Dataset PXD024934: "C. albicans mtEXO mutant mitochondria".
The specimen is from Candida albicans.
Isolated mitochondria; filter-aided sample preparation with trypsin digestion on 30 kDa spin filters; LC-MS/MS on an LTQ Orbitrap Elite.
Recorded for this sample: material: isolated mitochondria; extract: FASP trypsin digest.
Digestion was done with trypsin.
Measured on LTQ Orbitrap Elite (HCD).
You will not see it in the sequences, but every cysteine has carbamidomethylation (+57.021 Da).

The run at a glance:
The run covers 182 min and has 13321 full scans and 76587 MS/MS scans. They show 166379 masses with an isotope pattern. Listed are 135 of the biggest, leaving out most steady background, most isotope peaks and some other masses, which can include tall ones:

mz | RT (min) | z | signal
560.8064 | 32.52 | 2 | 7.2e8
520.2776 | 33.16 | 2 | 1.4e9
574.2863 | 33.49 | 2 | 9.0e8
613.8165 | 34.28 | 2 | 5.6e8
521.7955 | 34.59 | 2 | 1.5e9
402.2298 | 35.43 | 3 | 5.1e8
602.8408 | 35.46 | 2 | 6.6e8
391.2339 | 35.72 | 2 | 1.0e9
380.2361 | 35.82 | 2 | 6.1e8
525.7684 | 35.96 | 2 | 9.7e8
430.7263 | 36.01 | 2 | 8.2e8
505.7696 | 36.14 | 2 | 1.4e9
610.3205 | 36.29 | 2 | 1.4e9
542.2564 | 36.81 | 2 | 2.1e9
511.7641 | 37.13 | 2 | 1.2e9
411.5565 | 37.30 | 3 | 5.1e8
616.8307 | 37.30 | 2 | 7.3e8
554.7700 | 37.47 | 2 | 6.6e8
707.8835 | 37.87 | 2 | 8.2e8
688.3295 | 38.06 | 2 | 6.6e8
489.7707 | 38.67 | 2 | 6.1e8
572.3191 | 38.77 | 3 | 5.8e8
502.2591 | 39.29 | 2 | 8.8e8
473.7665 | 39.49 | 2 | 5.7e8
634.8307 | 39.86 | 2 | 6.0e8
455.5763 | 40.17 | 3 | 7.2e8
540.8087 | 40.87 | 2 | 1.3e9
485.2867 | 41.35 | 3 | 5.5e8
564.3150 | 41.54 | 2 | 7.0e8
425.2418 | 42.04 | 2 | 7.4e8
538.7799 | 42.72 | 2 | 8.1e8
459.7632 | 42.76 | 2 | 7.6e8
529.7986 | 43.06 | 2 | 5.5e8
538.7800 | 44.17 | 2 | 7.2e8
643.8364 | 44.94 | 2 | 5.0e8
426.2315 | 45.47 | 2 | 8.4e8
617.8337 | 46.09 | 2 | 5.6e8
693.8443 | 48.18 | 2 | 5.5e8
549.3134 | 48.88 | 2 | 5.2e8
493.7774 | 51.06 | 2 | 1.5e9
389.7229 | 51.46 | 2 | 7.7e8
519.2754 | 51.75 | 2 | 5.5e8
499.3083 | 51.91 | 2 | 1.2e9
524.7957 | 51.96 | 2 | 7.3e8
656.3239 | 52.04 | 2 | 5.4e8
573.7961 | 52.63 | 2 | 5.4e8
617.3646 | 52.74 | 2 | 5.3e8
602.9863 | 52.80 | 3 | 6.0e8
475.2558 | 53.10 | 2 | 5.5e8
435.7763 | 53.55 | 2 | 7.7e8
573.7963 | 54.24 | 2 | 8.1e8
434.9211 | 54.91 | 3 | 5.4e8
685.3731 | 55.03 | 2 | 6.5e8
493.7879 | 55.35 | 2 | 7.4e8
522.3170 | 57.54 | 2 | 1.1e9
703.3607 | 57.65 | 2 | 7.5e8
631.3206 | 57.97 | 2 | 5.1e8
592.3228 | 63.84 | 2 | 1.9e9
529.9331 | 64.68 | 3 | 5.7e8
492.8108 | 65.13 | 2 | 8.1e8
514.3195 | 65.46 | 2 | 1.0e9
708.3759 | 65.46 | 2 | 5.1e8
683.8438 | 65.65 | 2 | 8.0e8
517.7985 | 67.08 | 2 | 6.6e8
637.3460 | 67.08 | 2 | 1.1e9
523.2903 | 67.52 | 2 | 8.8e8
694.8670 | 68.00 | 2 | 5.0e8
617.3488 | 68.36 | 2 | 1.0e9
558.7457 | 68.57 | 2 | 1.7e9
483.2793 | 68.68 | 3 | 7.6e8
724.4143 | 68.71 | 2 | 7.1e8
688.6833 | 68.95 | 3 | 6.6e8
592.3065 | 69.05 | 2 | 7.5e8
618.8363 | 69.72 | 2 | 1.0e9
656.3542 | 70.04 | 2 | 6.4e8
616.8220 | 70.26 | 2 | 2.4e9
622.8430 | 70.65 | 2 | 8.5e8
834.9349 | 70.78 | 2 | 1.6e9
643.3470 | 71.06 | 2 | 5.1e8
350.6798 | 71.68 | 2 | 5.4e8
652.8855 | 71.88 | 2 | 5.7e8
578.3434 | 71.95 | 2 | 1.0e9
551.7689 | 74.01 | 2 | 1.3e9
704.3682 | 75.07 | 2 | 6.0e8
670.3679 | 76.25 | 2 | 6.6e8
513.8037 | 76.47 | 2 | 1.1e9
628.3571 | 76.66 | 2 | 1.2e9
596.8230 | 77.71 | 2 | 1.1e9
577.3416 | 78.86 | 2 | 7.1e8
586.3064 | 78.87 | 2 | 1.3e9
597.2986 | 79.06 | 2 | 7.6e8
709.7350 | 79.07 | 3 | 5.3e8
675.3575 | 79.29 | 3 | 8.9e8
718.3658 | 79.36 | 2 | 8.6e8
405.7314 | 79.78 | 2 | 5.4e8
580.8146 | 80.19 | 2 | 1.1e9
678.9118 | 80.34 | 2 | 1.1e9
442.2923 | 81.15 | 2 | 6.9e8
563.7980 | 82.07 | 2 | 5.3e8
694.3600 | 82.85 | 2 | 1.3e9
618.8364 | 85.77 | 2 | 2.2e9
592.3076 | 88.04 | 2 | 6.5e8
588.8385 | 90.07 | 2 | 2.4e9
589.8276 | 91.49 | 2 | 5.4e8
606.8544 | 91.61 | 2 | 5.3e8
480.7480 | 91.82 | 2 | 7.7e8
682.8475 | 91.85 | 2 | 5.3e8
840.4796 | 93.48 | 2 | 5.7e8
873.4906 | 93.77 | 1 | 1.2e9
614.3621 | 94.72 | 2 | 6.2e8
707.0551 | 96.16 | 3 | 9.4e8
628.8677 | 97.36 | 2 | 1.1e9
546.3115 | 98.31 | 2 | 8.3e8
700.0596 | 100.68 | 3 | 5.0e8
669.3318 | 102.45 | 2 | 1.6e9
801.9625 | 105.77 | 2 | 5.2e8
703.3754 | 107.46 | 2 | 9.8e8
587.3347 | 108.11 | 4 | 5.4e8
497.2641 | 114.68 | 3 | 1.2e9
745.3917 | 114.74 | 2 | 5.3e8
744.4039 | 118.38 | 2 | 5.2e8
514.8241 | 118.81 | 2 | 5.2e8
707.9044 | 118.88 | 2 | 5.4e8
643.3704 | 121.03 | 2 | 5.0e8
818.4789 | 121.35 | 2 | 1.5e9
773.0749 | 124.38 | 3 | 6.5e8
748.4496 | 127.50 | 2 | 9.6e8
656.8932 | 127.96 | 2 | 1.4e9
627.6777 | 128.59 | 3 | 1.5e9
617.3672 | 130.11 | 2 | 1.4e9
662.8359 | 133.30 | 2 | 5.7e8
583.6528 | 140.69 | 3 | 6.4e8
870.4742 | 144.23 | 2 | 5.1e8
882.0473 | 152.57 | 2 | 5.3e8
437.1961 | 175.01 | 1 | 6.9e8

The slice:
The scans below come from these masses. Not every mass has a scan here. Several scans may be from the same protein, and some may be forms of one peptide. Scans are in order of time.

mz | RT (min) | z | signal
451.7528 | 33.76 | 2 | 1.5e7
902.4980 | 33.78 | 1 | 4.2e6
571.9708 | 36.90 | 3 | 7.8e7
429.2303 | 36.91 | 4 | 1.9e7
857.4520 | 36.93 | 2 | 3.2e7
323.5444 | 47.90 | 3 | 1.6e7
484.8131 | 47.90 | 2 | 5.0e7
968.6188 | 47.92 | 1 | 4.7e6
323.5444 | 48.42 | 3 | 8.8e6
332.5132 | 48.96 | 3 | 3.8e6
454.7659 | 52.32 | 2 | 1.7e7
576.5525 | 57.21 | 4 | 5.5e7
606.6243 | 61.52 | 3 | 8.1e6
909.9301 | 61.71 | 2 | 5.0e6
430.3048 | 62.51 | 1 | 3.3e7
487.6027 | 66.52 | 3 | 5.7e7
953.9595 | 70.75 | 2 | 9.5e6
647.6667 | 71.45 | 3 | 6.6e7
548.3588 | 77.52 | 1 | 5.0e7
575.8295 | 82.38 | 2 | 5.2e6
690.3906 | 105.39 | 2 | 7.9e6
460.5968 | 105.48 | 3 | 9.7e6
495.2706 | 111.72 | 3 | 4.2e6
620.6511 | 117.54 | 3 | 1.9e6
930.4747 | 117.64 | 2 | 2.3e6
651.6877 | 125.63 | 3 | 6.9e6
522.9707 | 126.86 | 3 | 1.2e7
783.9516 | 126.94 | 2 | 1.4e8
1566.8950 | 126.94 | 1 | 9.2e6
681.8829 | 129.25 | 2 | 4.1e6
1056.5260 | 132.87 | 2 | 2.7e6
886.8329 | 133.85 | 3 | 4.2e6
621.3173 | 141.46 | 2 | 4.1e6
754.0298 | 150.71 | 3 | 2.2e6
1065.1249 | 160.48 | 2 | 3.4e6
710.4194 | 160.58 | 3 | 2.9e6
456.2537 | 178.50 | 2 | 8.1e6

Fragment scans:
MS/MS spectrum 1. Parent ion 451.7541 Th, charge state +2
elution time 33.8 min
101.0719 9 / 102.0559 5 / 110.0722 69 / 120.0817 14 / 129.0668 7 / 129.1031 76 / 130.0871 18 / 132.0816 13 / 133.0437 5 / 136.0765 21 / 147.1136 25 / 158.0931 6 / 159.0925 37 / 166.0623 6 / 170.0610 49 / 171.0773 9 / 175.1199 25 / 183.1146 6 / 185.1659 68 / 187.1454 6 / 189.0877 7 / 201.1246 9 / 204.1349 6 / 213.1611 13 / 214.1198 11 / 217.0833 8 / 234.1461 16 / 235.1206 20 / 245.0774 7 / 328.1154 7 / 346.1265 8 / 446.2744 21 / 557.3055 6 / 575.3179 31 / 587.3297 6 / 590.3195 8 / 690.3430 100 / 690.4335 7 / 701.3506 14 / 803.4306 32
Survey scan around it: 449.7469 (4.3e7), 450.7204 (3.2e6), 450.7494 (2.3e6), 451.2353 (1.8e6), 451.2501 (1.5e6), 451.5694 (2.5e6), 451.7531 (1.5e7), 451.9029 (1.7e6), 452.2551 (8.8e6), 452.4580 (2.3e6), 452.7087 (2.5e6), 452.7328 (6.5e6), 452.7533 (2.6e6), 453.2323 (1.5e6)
Assignment: VLDETVAR, 0.99
From: Adenosylhomocysteinase (SAH1, P83783)
Peak identities: 102.0559 (imm E), 158.0931 (y1-NH3), 175.1199 (y1), 185.1659 (a2), 213.1611 (b2), 328.1154 (internal DET-H2O), 346.1265 (internal DET), 446.2744 (y4), 557.3055 (y5-H2O), 575.3179 (y5), 690.3430 (y6), 803.4306 (y7)

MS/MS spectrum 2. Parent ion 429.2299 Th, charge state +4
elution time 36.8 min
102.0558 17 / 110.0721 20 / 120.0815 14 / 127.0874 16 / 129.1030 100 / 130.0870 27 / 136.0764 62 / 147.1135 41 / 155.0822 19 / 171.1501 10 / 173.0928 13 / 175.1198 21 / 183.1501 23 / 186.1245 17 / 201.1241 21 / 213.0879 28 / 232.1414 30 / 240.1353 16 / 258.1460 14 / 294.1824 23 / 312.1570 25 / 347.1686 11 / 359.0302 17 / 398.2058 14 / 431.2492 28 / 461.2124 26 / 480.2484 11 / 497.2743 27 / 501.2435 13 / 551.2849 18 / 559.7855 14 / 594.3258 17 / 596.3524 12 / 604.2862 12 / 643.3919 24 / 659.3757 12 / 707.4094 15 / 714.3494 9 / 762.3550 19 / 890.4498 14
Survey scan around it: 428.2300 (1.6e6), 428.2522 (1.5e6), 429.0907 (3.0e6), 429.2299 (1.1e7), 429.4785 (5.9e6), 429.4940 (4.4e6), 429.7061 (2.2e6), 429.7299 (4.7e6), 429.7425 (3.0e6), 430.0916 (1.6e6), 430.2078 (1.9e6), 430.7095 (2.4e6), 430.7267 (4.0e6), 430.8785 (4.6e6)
Assignment: GKPDVVVEKDEEIEK, 0.99
From: Acetyl-CoA acetyltransferase (ERG10, A0A1D8PH52)
Peak identities: 102.0558 (imm E), 129.1030 (y1-H2O), 130.0870 (y1-NH3), 147.1135 (y1), 186.1245 (b2), 240.1353 (b5-H2O++), 258.1460 (y2-H2O), 312.1570 (internal PDV), 398.2058 (b4), 497.2743 (b5), 501.2435 (y8-H2O++), 559.7855 (y9++), 762.3550 (y6), 890.4498 (y7)

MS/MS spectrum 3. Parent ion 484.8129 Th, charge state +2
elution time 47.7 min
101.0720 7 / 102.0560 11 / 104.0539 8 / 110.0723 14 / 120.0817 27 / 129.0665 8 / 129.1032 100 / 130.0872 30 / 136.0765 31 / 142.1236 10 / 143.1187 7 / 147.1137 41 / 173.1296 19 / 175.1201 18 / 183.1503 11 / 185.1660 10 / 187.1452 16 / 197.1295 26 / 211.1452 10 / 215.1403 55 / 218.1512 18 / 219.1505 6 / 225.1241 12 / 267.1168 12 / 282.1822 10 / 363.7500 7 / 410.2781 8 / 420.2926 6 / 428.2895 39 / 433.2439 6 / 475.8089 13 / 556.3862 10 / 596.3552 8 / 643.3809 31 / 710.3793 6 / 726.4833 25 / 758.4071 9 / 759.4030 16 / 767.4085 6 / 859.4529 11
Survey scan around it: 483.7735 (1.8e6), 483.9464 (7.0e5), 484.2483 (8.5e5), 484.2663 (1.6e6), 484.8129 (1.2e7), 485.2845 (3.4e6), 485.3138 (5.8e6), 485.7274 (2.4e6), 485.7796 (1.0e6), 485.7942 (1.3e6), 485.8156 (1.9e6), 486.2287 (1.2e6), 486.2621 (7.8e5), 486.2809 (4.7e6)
Assignment: ELGLKPLAK, 0.99
From: Acetyl-CoA acetyltransferase (ERG10, A0A1D8PH52)
Peak identities: 102.0560 (a1), 129.1032 (y1-H2O), 130.0872 (y1-NH3), 147.1137 (y1), 215.1403 (a2), 218.1512 (y2), 225.1241 (b2-H2O), 282.1822 (internal PLA), 363.7500 (y7++), 410.2781 (y4-H2O), 420.2926 (y8++), 428.2895 (y4), 475.8089 (parent-H2O++), 556.3862 (y5)

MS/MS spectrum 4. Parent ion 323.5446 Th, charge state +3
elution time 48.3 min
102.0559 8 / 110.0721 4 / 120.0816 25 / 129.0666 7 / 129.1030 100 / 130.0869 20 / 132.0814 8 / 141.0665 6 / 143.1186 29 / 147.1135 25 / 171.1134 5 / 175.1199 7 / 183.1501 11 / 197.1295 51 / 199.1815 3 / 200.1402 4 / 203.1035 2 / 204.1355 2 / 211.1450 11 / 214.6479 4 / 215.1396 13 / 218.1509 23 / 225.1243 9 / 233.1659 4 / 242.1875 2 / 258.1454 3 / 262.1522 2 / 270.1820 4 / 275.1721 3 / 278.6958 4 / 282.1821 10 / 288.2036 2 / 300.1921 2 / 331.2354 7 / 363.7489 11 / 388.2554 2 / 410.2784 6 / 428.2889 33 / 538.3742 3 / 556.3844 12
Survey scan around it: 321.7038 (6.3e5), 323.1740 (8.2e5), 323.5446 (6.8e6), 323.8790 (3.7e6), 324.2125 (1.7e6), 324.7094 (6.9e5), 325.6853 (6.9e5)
The same neutral mass as scan 3, in a different charge state. The peaks in common include scan 3's y1, y2, y4, y5 and y7++.
Assignment: ELGLKPLAK, 0.99
From: Acetyl-CoA acetyltransferase (ERG10, A0A1D8PH52)
Peak identities: 102.0559 (a1), 129.1030 (y1-H2O), 130.0869 (y1-NH3), 147.1135 (y1), 200.1402 (y2-H2O), 214.6479 (y4++), 215.1396 (a2), 218.1509 (y2), 225.1243 (b2-H2O), 270.1820 (y5-NH3++), 278.6958 (y5++), 282.1821 (internal PLA), 331.2354 (y3), 363.7489 (y7++), 410.2784 (y4-H2O), 428.2889 (y4), 556.3844 (y5)

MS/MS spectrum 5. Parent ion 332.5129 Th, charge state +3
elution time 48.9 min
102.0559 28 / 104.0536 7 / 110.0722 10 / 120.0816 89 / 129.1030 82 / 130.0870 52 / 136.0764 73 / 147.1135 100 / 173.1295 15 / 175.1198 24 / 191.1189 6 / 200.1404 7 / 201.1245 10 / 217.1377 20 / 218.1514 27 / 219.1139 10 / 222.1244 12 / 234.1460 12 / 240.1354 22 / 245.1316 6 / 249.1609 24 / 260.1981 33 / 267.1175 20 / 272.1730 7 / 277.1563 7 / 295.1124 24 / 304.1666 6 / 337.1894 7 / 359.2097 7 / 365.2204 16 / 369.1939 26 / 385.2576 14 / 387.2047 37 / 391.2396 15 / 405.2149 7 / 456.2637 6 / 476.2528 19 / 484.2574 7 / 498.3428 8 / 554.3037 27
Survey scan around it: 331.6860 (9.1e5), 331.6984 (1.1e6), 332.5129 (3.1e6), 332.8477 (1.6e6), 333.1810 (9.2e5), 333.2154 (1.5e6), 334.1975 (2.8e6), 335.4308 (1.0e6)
Assignment: EKFPEFAK, 0.99
From: Adenosylhomocysteinase (SAH1, P83783)
Peak identities: 102.0559 (a1), 120.0816 (imm F), 129.1030 (y1-H2O), 130.0870 (y1-NH3), 147.1135 (y1), 191.1189 (internal FA-CO), 200.1404 (y2-H2O), 201.1245 (y2-NH3), 218.1514 (y2), 219.1139 (internal FA), 240.1354 (b2-H2O), 365.2204 (y3), 387.2047 (b3-H2O), 405.2149 (b3), 476.2528 (y4-H2O), 484.2574 (b4-H2O)

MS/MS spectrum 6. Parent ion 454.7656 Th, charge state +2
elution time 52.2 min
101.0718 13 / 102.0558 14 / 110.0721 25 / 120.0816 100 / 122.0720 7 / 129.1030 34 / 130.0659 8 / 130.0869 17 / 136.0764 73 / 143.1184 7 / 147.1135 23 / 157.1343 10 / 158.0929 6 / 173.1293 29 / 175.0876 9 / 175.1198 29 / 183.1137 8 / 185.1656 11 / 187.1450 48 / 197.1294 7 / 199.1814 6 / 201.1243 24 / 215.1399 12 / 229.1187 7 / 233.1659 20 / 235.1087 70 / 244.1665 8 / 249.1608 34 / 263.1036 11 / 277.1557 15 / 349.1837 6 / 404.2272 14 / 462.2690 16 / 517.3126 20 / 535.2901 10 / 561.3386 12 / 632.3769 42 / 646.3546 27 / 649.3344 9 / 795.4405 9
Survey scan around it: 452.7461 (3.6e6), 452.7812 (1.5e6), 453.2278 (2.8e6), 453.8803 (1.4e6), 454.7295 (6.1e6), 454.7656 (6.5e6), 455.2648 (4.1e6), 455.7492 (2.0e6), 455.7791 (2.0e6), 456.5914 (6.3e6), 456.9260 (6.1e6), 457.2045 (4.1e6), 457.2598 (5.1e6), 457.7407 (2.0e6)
Assignment: LYAVISSR, 0.90
Peak identities: 136.0764 (imm Y), 158.0929 (y1-NH3), 175.1198 (y1), 249.1608 (a2), 277.1557 (b2), 349.1837 (y3), 462.2690 (y4), 561.3386 (y5), 632.3769 (y6), 795.4405 (y7)

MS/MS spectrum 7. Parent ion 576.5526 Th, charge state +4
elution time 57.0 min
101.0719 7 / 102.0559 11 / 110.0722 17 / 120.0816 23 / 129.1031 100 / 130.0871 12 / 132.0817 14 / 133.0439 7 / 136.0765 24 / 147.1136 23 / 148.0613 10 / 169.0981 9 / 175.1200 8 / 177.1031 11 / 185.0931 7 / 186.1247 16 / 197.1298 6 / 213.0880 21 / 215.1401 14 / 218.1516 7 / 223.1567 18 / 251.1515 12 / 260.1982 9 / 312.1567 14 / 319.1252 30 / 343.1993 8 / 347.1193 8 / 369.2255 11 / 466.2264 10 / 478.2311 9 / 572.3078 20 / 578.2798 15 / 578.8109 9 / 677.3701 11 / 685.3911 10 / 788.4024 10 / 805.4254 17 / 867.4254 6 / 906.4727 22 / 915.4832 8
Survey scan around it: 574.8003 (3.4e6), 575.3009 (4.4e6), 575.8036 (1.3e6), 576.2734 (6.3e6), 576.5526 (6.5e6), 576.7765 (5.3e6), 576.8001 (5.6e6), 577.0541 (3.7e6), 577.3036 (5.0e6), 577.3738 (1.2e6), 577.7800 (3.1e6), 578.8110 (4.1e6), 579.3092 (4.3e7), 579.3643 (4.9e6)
Assignment: GKPDVVVEKDEEIEKFNEAK, 0.60 or something unlisted, 0.40
From: Acetyl-CoA acetyltransferase (ERG10, A0A1D8PH52), if the peptide is right
Peak identities: 102.0559 (imm E), 120.0816 (imm F), 129.1031 (y1-H2O), 130.0871 (y1-NH3), 147.1136 (y1), 169.0981 (b2-NH3), 186.1247 (b2), 218.1516 (y2)

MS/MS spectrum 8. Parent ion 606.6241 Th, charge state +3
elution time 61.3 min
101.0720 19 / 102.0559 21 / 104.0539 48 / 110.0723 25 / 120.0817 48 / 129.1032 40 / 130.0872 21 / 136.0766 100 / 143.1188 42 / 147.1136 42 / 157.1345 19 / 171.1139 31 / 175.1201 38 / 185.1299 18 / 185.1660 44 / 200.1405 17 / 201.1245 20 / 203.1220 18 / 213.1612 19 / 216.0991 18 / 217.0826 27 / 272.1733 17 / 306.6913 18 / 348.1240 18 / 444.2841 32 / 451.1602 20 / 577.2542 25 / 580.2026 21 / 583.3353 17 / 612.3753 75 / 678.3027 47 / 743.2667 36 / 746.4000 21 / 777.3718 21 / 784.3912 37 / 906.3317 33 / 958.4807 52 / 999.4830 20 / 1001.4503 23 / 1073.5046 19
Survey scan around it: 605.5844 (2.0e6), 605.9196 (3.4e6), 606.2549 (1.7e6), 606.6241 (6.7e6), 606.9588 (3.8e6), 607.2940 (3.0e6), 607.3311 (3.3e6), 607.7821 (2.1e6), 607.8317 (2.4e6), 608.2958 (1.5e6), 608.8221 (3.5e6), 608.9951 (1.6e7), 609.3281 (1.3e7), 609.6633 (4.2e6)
Assignment: VASEMVQDPDYSIAHR, 0.90
From: Aldehyde dehydrogenase domain-containing protein (CAALFM_C103440CA, Q5AI07)
Peak identities: 101.0720 (imm Q), 102.0559 (imm E), 104.0539 (imm M), 110.0723 (imm H), 136.0766 (imm Y), 143.1188 (a2), 171.1139 (b2), 175.1201 (y1), 348.1240 (internal SEM), 583.3353 (y5), 746.4000 (y6), 958.4807 (y8), 1073.5046 (y9)

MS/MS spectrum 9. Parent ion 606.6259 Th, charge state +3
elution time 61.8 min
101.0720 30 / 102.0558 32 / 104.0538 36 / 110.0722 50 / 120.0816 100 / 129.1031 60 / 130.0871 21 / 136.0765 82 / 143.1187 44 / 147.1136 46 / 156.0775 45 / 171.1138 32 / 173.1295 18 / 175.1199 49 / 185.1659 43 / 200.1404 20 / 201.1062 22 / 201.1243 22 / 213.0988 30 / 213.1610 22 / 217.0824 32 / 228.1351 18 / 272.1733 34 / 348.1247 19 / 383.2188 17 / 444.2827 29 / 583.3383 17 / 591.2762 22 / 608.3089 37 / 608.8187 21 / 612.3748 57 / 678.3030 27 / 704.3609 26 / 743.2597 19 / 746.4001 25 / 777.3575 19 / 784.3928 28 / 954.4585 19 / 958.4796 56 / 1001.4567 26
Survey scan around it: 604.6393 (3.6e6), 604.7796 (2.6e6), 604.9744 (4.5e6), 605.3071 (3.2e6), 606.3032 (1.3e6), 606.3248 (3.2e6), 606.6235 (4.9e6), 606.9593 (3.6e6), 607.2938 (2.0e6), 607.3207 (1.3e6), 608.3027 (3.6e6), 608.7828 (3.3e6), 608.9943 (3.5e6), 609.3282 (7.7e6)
Same precursor as scan 8. The peaks in common include that scan's b2, y1, y5, y6 and y8.
Assignment: VASEMVQDPDYSIAHR, 0.90
From: Aldehyde dehydrogenase domain-containing protein (CAALFM_C103440CA, Q5AI07)
Peak identities: 101.0720 (imm Q), 102.0558 (imm E), 104.0538 (imm M), 110.0722 (imm H), 136.0765 (imm Y), 143.1187 (a2), 171.1138 (b2), 175.1199 (y1), 348.1247 (internal SEM), 383.2188 (y3), 583.3383 (y5), 746.4001 (y6), 958.4796 (y8)

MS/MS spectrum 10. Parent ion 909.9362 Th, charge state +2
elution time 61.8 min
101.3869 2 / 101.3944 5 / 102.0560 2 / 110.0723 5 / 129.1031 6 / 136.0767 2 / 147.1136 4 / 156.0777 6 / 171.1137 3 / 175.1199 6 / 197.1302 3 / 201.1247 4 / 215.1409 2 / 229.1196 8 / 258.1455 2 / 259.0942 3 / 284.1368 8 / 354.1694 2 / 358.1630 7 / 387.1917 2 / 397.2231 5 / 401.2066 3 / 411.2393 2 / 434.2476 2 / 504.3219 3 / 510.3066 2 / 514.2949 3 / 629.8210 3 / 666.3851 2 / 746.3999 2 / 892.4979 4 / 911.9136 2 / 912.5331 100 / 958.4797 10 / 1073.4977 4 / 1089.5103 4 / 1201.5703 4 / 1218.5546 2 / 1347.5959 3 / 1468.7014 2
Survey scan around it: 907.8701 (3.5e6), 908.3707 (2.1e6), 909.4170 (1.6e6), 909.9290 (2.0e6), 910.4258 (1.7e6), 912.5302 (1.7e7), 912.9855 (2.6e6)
Assignment: VASEMVQDPDYSIAHR with an M+1 precursor, 0.99
From: Aldehyde dehydrogenase domain-containing protein (CAALFM_C103440CA, Q5AI07)
Peak identities: 102.0560 (imm E), 110.0723 (imm H), 136.0767 (imm Y), 171.1137 (b2), 175.1199 (y1), 258.1455 (b3), 387.1917 (b4), 746.3999 (y6), 958.4797 (y8), 1073.4977 (y9), 1201.5703 (y10)

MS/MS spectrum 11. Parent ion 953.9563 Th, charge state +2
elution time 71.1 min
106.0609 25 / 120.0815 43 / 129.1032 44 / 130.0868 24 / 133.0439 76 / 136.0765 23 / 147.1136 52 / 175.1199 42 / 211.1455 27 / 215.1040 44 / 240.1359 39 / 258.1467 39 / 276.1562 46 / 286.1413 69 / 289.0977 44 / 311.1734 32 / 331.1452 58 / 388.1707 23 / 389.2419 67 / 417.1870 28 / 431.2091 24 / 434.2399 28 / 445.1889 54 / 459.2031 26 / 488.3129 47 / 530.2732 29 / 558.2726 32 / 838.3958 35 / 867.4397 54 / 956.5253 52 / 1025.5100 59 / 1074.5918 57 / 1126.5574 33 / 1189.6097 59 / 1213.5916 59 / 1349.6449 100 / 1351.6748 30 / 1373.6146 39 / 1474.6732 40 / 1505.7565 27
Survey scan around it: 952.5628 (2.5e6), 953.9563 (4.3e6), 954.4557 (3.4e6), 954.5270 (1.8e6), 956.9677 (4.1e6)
Assignment: IGCAGVCN(deam)GGGGASSIVIEK, 0.99
From: Acetyl-CoA acetyltransferase (ERG10, A0A1D8PH52)
Peak identities: 129.1032 (y1-H2O), 130.0868 (y1-NH3), 133.0439 (imm C(cam)), 147.1136 (y1), 258.1467 (y2-H2O), 276.1562 (y2), 289.0977 (internal GCA), 331.1452 (b3), 389.2419 (y3), 431.2091 (a5), 459.2031 (b5), 488.3129 (y4), 558.2726 (b6), 1074.5918 (y12), 1189.6097 (y13), 1349.6449 (y14)

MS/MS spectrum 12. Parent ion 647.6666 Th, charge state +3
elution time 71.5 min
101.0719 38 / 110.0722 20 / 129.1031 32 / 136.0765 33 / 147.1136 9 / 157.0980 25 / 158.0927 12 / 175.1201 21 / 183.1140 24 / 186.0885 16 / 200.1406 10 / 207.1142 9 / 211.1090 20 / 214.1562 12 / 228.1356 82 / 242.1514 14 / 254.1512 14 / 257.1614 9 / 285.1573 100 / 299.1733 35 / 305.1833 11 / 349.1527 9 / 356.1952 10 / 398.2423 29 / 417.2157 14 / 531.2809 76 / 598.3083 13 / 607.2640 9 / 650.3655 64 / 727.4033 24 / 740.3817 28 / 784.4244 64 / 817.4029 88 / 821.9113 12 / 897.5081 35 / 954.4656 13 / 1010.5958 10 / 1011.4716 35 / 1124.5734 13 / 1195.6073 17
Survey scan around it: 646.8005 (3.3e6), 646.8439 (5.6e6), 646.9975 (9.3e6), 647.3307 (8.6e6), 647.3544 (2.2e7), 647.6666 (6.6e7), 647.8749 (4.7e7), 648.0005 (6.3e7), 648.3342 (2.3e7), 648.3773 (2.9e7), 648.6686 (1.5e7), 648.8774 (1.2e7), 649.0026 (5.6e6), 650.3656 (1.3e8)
Assignment: LNAYGGAVALGHPLGCSGAR, 0.90
From: Acetyl-CoA acetyltransferase (ERG10, A0A1D8PH52)
Peak identities: 110.0722 (imm H), 136.0765 (imm Y), 158.0927 (y1-NH3), 175.1201 (y1), 186.0885 (internal NA), 200.1406 (a2), 211.1090 (b2-NH3), 228.1356 (b2), 242.1514 (internal AVA), 299.1733 (b3), 349.1527 (internal NAY), 598.3083 (y12++), 607.2640 (y6), 740.3817 (y16++), 817.4029 (y8), 821.9113 (y17++), 954.4656 (y9), 1195.6073 (y12)
Likely co-fragmented peptide: GVQILGPVPESAK (2+), giving 147.1136 (y1), 157.0980 (b2), 285.1573 (b3), 305.1833 (y3), 398.2423 (b4), 531.2809 (y5), 727.4033 (y7), 784.4244 (y8), 897.5081 (y9), 1010.5958 (y10)

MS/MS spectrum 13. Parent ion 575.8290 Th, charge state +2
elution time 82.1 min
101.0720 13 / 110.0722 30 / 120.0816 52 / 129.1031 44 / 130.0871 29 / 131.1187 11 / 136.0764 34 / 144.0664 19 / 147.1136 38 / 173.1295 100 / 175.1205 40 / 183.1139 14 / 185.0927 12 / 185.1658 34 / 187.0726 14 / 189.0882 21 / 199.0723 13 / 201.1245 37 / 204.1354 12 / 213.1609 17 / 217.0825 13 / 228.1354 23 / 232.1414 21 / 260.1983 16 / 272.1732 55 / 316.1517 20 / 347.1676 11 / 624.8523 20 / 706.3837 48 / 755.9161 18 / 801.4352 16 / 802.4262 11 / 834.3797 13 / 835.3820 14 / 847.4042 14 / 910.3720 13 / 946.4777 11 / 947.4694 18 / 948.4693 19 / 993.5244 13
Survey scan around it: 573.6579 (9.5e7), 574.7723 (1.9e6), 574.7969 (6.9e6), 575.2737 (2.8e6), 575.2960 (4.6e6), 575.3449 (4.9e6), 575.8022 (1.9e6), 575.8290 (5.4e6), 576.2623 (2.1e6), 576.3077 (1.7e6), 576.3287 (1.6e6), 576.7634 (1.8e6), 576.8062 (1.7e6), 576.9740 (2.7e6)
Assignment: INFTGSTLIGK, 0.40 or something unlisted, 0.60
From: Aldehyde dehydrogenase domain-containing protein (CAALFM_C103440CA, Q5AI07), if the peptide is right
Peak identities: 120.0816 (imm F), 129.1031 (y1-H2O), 130.0871 (y1-NH3), 147.1136 (y1), 204.1354 (y2), 228.1354 (b2)

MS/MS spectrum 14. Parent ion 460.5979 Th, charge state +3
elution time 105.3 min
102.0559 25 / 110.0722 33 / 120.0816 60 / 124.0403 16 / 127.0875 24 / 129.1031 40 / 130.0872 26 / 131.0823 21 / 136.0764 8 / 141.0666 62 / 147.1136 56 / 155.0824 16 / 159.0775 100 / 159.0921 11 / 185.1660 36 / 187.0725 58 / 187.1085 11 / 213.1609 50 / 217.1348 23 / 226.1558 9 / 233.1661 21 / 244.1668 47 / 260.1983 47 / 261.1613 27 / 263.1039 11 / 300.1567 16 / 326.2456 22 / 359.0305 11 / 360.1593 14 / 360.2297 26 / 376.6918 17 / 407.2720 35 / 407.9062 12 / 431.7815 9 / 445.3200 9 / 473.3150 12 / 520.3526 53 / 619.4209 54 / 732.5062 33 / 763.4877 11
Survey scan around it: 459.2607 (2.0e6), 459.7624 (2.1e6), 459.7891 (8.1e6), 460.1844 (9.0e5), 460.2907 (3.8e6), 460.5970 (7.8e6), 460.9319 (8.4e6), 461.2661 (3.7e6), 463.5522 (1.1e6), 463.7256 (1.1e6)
Assignment: TGPFDVGVHLLPK, 0.90
From: Adenosylhomocysteinase (SAH1, P83783)
Peak identities: 110.0722 (imm H), 120.0816 (imm F), 129.1031 (y1-H2O), 130.0872 (y1-NH3), 131.0823 (a2), 141.0666 (b2-H2O), 147.1136 (y1), 159.0775 (b2), 226.1558 (y2-H2O), 244.1668 (y2), 360.1593 (internal PFD), 407.9062 (y11+++), 431.7815 (y8++), 763.4877 (y7)
Likely co-fragmented peptide: GEIVLFLK (2+), giving 187.0725 (b2), 260.1983 (y2), 300.1567 (b3), 520.3526 (y4), 619.4209 (y5), 732.5062 (y6)

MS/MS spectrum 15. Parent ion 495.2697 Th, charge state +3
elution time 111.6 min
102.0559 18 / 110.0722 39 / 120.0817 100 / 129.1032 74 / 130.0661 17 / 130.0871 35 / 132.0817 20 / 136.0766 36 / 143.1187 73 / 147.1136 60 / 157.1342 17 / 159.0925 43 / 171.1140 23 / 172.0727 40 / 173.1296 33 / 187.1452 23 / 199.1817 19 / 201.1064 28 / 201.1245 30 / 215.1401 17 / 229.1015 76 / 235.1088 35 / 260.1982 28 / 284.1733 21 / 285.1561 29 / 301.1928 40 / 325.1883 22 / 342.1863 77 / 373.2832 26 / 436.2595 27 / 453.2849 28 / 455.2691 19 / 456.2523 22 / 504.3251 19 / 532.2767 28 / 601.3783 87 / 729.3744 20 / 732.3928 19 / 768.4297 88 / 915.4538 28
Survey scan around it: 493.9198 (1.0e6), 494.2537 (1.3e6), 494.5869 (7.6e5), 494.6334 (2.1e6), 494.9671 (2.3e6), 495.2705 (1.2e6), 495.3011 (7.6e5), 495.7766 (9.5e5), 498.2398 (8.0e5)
Assignment: AVGNIIWSAWTHK with an M+1 precursor, 0.98
From: Aldehyde dehydrogenase domain-containing protein (CAALFM_C103440CA, Q5AI07)
Peak identities: 110.0722 (imm H), 129.1032 (y1-H2O), 130.0871 (y1-NH3), 143.1187 (a2), 147.1136 (y1), 159.0925 (imm W), 171.1140 (b2), 284.1733 (y2), 285.1561 (internal GNI), 455.2691 (b5), 729.3744 (y6), 915.4538 (y7)

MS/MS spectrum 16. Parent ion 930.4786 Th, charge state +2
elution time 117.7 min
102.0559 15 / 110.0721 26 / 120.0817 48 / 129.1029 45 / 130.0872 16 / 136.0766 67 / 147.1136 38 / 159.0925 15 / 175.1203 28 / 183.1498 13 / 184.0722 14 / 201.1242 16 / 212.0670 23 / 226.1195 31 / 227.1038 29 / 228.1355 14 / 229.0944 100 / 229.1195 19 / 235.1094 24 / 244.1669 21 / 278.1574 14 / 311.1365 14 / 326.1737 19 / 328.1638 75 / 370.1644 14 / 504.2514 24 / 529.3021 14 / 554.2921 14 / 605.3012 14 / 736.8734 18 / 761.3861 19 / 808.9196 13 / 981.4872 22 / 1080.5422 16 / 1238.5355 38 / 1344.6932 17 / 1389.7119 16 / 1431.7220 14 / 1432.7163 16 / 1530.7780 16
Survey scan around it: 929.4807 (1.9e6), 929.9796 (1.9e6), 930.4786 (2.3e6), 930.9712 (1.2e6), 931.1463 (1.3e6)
Assignment: NNVVSPMILEGVTPEMK with an M+2 precursor, 0.99
From: Aldehyde dehydrogenase domain-containing protein (CAALFM_C103440CA, Q5AI07)
Peak identities: 102.0559 (imm E), 129.1029 (y1-H2O), 130.0872 (y1-NH3), 147.1136 (y1), 212.0670 (b2-NH3), 229.0944 (b2), 278.1574 (y2), 311.1365 (b3-NH3), 328.1638 (b3), 504.2514 (y4), 605.3012 (y5), 761.3861 (y7), 1080.5422 (b10-NH3), 1344.6932 (y12), 1431.7220 (y13), 1432.7163 (y13 iso1), 1530.7780 (y14)

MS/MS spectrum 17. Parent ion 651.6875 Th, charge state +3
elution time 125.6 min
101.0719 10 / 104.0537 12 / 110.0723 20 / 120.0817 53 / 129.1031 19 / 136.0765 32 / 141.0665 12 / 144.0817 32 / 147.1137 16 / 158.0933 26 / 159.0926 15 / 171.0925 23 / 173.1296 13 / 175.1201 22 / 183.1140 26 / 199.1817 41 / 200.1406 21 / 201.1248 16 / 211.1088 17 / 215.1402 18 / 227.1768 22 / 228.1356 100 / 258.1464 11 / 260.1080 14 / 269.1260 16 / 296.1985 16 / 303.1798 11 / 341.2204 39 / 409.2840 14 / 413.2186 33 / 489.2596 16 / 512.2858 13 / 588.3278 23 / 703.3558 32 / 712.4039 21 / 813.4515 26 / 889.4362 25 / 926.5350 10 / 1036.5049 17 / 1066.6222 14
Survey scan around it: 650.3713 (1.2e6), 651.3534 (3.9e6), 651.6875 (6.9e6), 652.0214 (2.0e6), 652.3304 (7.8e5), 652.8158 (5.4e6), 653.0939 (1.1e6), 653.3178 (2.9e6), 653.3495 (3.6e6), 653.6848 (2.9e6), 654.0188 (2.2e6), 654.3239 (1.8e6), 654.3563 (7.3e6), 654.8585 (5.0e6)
Assignment: LNLILDDGGDLTSLVHEK with an M+1 precursor, 0.90
From: Adenosylhomocysteinase (SAH1, P83783)
Peak identities: 110.0723 (imm H), 129.1031 (y1-H2O), 147.1137 (y1), 200.1406 (a2), 211.1088 (b2-NH3), 228.1356 (b2), 258.1464 (y2-H2O), 341.2204 (b3), 413.2186 (y3), 512.2858 (y4), 712.4039 (y6), 813.4515 (y7), 926.5350 (y8)

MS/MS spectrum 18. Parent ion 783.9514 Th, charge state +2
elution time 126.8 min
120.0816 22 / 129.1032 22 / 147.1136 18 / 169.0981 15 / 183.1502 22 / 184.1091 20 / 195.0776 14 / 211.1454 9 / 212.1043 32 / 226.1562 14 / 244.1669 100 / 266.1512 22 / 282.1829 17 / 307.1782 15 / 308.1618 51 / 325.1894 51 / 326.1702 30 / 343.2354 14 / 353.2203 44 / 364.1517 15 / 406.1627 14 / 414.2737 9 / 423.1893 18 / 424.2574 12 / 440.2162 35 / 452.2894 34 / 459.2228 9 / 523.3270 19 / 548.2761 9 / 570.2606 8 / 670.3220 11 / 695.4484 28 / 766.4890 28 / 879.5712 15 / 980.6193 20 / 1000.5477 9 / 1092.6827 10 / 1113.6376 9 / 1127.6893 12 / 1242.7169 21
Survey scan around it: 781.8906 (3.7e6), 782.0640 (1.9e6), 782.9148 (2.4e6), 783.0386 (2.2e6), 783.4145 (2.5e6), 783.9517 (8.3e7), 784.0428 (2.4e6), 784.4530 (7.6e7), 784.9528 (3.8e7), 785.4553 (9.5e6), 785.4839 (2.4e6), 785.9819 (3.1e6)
Assignment: NPIDFTIAPALAVPK, 0.99
From: Acetyl-CoA acetyltransferase (ERG10, A0A1D8PH52)
Peak identities: 120.0816 (imm F), 129.1032 (y1-H2O), 147.1136 (y1), 169.0981 (internal AP), 183.1502 (internal PI-CO), 184.1091 (a2), 195.0776 (b2-NH3), 211.1454 (internal PI), 212.1043 (b2), 226.1562 (y2-H2O), 244.1669 (y2), 282.1829 (internal IAP), 307.1782 (b3-H2O), 308.1618 (b3-NH3), 325.1894 (b3), 326.1702 (internal PID), 343.2354 (y3), 353.2203 (internal IAPA), 364.1517 (internal DFT), 414.2737 (y4), 423.1893 (b4-NH3), 440.2162 (b4), 452.2894 (internal PALAV), 570.2606 (b5-NH3), 670.3220 (b6-H2O), 695.4484 (y7), 766.4890 (y8), 879.5712 (y9), 980.6193 (y10), 1127.6893 (y11), 1242.7169 (y12)

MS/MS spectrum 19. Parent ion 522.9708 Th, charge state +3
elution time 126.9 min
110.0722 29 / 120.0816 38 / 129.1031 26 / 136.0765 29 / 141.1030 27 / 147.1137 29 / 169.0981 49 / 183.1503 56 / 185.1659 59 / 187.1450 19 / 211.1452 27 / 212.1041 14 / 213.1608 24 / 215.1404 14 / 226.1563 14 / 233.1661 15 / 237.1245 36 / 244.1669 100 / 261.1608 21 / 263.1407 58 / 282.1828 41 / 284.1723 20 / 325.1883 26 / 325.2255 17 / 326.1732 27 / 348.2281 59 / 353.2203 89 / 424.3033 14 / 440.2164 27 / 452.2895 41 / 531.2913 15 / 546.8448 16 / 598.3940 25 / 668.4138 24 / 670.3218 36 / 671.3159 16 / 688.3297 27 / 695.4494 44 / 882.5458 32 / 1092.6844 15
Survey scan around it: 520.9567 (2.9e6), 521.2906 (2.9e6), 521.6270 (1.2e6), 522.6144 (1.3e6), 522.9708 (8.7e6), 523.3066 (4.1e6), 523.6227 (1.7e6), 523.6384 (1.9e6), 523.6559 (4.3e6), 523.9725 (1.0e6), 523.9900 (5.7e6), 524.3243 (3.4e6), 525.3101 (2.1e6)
The same neutral mass as scan 18, in a different charge state and at about the same time. Recurring here: scan 18's b2, b3, b4, y1, y2 and y7.
Assignment: NPIDFTIAPALAVPK, 0.99
From: Acetyl-CoA acetyltransferase (ERG10, A0A1D8PH52)
Peak identities: 120.0816 (imm F), 129.1031 (y1-H2O), 147.1137 (y1), 212.1041 (b2), 226.1563 (y2-H2O), 244.1669 (y2), 282.1828 (internal IAP), 325.1883 (b3), 325.2255 (y3-H2O), 326.1732 (internal PID), 348.2281 (y7++), 353.2203 (internal IAPA), 440.2164 (b4), 452.2895 (internal PALAV), 598.3940 (y6), 670.3218 (b6-H2O), 688.3297 (b6), 695.4494 (y7)

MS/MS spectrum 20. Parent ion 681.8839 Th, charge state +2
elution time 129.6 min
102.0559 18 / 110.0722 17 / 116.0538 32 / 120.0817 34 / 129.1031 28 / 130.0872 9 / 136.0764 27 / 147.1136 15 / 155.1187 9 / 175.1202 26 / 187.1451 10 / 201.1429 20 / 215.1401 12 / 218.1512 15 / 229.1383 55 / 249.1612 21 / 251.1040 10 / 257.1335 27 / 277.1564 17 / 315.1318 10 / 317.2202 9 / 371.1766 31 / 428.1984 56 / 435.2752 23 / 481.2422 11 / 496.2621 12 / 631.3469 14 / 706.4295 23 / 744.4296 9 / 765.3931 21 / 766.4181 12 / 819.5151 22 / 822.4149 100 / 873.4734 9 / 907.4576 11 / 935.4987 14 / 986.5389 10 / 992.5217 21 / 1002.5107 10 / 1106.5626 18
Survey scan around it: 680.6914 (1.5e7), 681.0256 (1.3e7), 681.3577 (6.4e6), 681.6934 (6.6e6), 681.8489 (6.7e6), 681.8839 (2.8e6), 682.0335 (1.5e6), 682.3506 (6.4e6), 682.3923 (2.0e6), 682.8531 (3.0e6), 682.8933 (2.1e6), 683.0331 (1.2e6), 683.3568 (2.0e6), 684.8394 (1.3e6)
Assignment: YLVPCLLELGGK with an M+1 precursor, 0.55 or something unlisted, 0.45
From: Aldehyde dehydrogenase domain-containing protein (CAALFM_C103440CA, Q5AI07), if the peptide is right
Peak identities: 102.0559 (imm E), 129.1031 (y1-H2O), 130.0872 (y1-NH3), 136.0764 (imm Y), 147.1136 (y1), 249.1612 (a2), 277.1564 (b2), 986.5389 (y9)

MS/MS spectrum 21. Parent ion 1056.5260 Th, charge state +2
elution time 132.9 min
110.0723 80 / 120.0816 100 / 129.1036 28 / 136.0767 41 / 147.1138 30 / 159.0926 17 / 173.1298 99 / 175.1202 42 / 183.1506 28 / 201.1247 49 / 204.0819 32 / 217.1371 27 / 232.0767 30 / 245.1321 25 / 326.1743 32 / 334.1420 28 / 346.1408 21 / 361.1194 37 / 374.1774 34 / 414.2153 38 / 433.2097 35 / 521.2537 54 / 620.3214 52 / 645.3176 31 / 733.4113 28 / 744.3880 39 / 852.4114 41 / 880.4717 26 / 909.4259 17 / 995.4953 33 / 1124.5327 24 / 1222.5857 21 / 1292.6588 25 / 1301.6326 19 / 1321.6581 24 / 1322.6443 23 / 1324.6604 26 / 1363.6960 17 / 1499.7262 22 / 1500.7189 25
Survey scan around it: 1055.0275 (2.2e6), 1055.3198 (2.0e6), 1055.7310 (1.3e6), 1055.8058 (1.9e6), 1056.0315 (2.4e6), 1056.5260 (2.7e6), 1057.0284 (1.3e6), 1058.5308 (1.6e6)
Assignment: FTDVNNVVDVVNESDFGLK with an M+1 precursor, 0.60 or something unlisted, 0.40
From: Aldehyde dehydrogenase domain-containing protein (CAALFM_C103440CA, Q5AI07), if the peptide is right
Peak identities: 120.0816 (imm F), 129.1036 (y1-H2O), 147.1138 (y1), 346.1408 (b3-H2O), 909.4259 (y8), 1222.5857 (y11), 1321.6581 (y12)

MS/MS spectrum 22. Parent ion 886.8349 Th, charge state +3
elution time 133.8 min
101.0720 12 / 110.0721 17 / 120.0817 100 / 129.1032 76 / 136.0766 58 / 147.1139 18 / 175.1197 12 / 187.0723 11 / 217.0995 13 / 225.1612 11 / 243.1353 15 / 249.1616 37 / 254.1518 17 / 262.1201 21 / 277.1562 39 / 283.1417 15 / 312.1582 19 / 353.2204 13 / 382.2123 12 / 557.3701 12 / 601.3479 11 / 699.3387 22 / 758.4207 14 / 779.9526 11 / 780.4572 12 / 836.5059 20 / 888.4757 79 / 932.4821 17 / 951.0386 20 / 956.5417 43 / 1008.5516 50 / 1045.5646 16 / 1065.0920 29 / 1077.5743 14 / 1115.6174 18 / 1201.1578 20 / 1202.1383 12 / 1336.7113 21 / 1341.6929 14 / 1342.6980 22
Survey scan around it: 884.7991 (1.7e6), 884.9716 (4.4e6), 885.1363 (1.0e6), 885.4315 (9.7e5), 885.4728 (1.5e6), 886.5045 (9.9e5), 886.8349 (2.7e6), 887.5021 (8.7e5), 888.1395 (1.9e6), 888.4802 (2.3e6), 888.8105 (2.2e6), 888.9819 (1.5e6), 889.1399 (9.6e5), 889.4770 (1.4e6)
Assignment: YLIEAGVPANVLQLVHLKPEDNPK with an M+1 precursor, 0.60 or something unlisted, 0.40
From: Aldehyde dehydrogenase domain-containing protein (CAALFM_C103440CA, Q5AI07), if the peptide is right
Peak identities: 101.0720 (imm Q), 110.0721 (imm H), 129.1032 (y1-H2O), 136.0766 (imm Y), 147.1139 (y1), 249.1616 (a2), 254.1518 (internal GVP), 277.1562 (b2), 283.1417 (internal PAN), 382.2123 (internal VPAN), 699.3387 (y6), 956.5417 (y17++), 1077.5743 (y9)

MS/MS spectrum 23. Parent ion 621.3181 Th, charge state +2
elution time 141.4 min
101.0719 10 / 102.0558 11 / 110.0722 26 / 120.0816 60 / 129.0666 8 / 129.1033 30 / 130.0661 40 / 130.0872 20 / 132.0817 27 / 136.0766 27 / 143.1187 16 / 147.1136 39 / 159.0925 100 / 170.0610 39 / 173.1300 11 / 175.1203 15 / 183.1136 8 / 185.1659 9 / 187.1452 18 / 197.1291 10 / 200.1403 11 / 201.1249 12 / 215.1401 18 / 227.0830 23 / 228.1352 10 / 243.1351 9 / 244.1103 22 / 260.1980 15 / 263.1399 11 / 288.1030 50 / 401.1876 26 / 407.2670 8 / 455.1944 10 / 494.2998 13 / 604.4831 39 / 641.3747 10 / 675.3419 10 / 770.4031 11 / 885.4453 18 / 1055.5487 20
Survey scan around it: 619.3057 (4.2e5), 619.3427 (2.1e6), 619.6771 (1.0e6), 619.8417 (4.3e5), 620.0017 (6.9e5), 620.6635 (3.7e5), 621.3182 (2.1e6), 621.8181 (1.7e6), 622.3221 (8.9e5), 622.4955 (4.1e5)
Assignment: WGIDEFSFIK, 0.99
From: Aldehyde dehydrogenase domain-containing protein (CAALFM_C103440CA, Q5AI07)
Peak identities: 102.0558 (imm E), 120.0816 (imm F), 129.1033 (y1-H2O), 130.0872 (y1-NH3), 147.1136 (y1), 159.0925 (imm W), 244.1103 (b2), 260.1980 (y2), 407.2670 (y3), 494.2998 (y4), 641.3747 (y5), 770.4031 (y6), 885.4453 (y7), 1055.5487 (y9)

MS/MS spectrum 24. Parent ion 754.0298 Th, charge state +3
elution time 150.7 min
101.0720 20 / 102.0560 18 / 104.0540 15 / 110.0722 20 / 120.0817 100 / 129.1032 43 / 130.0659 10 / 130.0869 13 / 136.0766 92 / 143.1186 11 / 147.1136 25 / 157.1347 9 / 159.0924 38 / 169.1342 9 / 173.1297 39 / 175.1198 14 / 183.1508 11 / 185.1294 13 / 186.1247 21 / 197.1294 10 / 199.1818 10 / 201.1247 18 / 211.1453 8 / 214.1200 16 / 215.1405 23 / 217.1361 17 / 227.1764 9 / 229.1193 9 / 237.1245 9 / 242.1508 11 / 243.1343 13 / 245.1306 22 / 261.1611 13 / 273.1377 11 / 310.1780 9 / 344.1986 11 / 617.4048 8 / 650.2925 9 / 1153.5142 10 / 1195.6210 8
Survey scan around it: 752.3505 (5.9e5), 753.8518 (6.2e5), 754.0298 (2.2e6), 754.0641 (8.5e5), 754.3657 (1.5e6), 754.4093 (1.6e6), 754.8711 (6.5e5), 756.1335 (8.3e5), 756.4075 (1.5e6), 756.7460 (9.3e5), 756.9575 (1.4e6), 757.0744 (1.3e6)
Assignment: TYPFTLDPFQDTAISCIDR, 0.60 or something unlisted, 0.40
From: rRNA-processing arch domain family protein (FOB64_006524, A0A8H6F0L2), if the peptide is right
Peak identities: 101.0720 (imm Q), 120.0817 (imm F), 136.0766 (imm Y), 175.1198 (y1), 237.1245 (a2), 650.2925 (y5)

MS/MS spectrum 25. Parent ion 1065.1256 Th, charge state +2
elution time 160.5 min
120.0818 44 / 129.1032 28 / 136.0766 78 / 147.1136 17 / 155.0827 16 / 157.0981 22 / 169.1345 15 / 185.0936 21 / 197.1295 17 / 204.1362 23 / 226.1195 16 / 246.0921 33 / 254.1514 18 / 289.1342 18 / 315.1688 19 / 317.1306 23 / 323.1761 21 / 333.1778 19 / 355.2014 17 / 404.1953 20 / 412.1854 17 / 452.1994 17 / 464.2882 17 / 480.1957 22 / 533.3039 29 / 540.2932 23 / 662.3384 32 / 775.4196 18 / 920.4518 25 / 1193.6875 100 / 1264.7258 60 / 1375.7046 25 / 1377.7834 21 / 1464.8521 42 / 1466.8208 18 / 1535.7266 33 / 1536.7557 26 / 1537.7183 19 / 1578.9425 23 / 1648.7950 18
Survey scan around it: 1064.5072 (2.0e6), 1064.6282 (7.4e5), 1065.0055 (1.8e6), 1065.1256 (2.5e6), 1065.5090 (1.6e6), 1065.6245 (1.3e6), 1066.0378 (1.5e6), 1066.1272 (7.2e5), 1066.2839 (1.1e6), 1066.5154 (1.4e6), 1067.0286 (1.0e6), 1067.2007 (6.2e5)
Assignment: SPIGPVLSIAPWNAPVILGAR with an M+1 precursor, 0.85 or something unlisted, 0.15
From: Aldehyde dehydrogenase domain-containing protein (CAALFM_C103440CA, Q5AI07)
Peak identities: 157.0981 (a2), 185.0936 (b2), 254.1514 (internal GPV), 355.2014 (b4), 464.2882 (internal PIGPV), 1193.6875 (y11), 1264.7258 (y12), 1464.8521 (y14)

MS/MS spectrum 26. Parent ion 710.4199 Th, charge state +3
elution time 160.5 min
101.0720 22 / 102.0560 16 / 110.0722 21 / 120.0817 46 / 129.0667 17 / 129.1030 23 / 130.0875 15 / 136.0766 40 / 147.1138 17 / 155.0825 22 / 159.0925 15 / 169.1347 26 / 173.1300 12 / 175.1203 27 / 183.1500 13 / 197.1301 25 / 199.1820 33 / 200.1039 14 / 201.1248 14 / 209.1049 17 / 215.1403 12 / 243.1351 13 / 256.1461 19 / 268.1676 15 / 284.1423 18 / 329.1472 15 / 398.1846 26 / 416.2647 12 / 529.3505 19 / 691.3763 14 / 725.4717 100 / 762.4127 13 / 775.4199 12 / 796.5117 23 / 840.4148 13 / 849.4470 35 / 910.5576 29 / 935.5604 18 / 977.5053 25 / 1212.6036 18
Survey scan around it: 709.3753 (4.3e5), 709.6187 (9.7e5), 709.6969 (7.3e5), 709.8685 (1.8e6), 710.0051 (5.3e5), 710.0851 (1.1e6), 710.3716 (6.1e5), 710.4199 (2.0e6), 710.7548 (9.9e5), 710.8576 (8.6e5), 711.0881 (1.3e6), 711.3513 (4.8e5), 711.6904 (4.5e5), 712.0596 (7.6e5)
Assignment: SPIGPVLSIAPWNAPVILGAR with an M+1 precursor, 0.90
From: Aldehyde dehydrogenase domain-containing protein (CAALFM_C103440CA, Q5AI07)
Peak identities: 159.0925 (imm W), 175.1203 (y1), 268.1676 (internal PIG), 398.1846 (internal PWN), 416.2647 (y4), 529.3505 (y5), 725.4717 (y7), 796.5117 (y8), 910.5576 (y9), 935.5604 (b10)

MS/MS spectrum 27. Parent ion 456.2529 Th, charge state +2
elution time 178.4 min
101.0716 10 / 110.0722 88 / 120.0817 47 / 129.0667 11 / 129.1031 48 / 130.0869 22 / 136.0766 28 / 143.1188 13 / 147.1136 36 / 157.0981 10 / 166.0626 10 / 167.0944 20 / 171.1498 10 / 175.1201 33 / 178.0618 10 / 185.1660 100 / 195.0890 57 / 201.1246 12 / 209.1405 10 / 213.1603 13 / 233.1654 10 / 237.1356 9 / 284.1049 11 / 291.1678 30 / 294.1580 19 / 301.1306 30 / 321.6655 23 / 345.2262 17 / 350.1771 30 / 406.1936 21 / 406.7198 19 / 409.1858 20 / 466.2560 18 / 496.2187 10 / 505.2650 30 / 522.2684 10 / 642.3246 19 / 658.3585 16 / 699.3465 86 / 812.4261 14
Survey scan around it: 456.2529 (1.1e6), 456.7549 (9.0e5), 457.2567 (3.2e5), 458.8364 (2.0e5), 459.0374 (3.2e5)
Assignment: VIHETANK, 0.40 or something unlisted, 0.60
From: rRNA-processing arch domain family protein (FOB64_006524, A0A8H6F0L2), if the peptide is right
Peak identities: 110.0722 (imm H), 129.1031 (y1-H2O), 130.0869 (y1-NH3), 147.1136 (y1), 185.1660 (a2), 213.1603 (b2), 350.1771 (y6++), 406.7198 (y7++), 699.3465 (y6), 812.4261 (y7)

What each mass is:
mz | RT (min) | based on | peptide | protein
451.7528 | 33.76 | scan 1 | VLDETVAR | SAH1
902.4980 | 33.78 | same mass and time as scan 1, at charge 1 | VLDETVAR | SAH1
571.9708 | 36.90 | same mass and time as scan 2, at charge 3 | GKPDVVVEKDEEIEK | ERG10
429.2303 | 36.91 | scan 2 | GKPDVVVEKDEEIEK | ERG10
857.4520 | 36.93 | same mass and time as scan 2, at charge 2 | GKPDVVVEKDEEIEK | ERG10
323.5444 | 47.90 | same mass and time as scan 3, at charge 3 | ELGLKPLAK | ERG10
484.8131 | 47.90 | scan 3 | ELGLKPLAK | ERG10
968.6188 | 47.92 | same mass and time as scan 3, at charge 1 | ELGLKPLAK | ERG10
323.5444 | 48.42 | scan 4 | ELGLKPLAK | ERG10
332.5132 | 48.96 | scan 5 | EKFPEFAK | SAH1
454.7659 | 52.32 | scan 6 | LYAVISSR | -
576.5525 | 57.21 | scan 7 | GKPDVVVEKDEEIEKFNEAK (uncertain) | ERG10, if the peptide is right
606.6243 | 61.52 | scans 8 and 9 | VASEMVQDPDYSIAHR | Aldehyde dehydrogenase domain-containing protein (Q5AI07)
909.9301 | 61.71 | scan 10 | VASEMVQDPDYSIAHR with an M+1 precursor | Aldehyde dehydrogenase domain-containing protein (Q5AI07)
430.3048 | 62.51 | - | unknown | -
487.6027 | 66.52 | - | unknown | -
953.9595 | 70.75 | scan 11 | IGCAGVCN(deam)GGGGASSIVIEK | ERG10
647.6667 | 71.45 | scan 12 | LNAYGGAVALGHPLGCSGAR | ERG10
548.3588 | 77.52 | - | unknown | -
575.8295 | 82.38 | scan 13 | INFTGSTLIGK (only a guess) | Aldehyde dehydrogenase domain-containing protein (Q5AI07), if the peptide is right
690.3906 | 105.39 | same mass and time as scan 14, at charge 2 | TGPFDVGVHLLPK | SAH1
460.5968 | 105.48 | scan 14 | TGPFDVGVHLLPK | SAH1
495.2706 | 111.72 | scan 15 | AVGNIIWSAWTHK with an M+1 precursor | Aldehyde dehydrogenase domain-containing protein (Q5AI07)
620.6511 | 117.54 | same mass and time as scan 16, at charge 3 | NNVVSPMILEGVTPEMK with an M+2 precursor | Aldehyde dehydrogenase domain-containing protein (Q5AI07)
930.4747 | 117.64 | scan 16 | NNVVSPMILEGVTPEMK with an M+2 precursor | Aldehyde dehydrogenase domain-containing protein (Q5AI07)
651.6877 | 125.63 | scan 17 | LNLILDDGGDLTSLVHEK with an M+1 precursor | SAH1
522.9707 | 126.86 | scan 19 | NPIDFTIAPALAVPK | ERG10
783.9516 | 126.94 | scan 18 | NPIDFTIAPALAVPK | ERG10
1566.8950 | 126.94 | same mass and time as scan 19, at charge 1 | NPIDFTIAPALAVPK | ERG10
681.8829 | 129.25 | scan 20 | YLVPCLLELGGK with an M+1 precursor (uncertain) | Aldehyde dehydrogenase domain-containing protein (Q5AI07), if the peptide is right
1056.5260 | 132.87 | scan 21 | FTDVNNVVDVVNESDFGLK with an M+1 precursor (uncertain) | Aldehyde dehydrogenase domain-containing protein (Q5AI07), if the peptide is right
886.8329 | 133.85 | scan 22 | YLIEAGVPANVLQLVHLKPEDNPK with an M+1 precursor (uncertain) | Aldehyde dehydrogenase domain-containing protein (Q5AI07), if the peptide is right
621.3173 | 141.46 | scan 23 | WGIDEFSFIK | Aldehyde dehydrogenase domain-containing protein (Q5AI07)
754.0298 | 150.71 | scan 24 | TYPFTLDPFQDTAISCIDR (uncertain) | rRNA-processing arch domain family protein (A0A8H6F0L2), if the peptide is right
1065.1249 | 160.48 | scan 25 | SPIGPVLSIAPWNAPVILGAR with an M+1 precursor | Aldehyde dehydrogenase domain-containing protein (Q5AI07)
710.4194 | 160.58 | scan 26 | SPIGPVLSIAPWNAPVILGAR with an M+1 precursor | Aldehyde dehydrogenase domain-containing protein (Q5AI07)
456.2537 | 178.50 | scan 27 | VIHETANK (only a guess) | rRNA-processing arch domain family protein (A0A8H6F0L2), if the peptide is right

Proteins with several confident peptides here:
- Scans 1, 5, 14 and 17: 4 peptides of Adenosylhomocysteinase (SAH1, P83783). These scans cover residues 129-146 and 386-414 of its 450 residues.
- Scans 2, 3, 4, 11, 12, 18 and 19: 5 peptides of Acetyl-CoA acetyltransferase (ERG10, A0A1D8PH52). These scans cover residues 211-225, 270-278, 288-302, 341-360 and 376-395 of its 402 residues. Scan 7 may belong here too.
- Scans 8, 9, 10, 15, 16, 23, 25 and 26: 5 peptides of Aldehyde dehydrogenase domain-containing protein (CAALFM_C103440CA, Q5AI07). These scans cover residues 140-160, 271-283, 310-325, 360-376 and 463-472 of its 478 residues. Scans 13, 20, 21 and 22 may belong here too.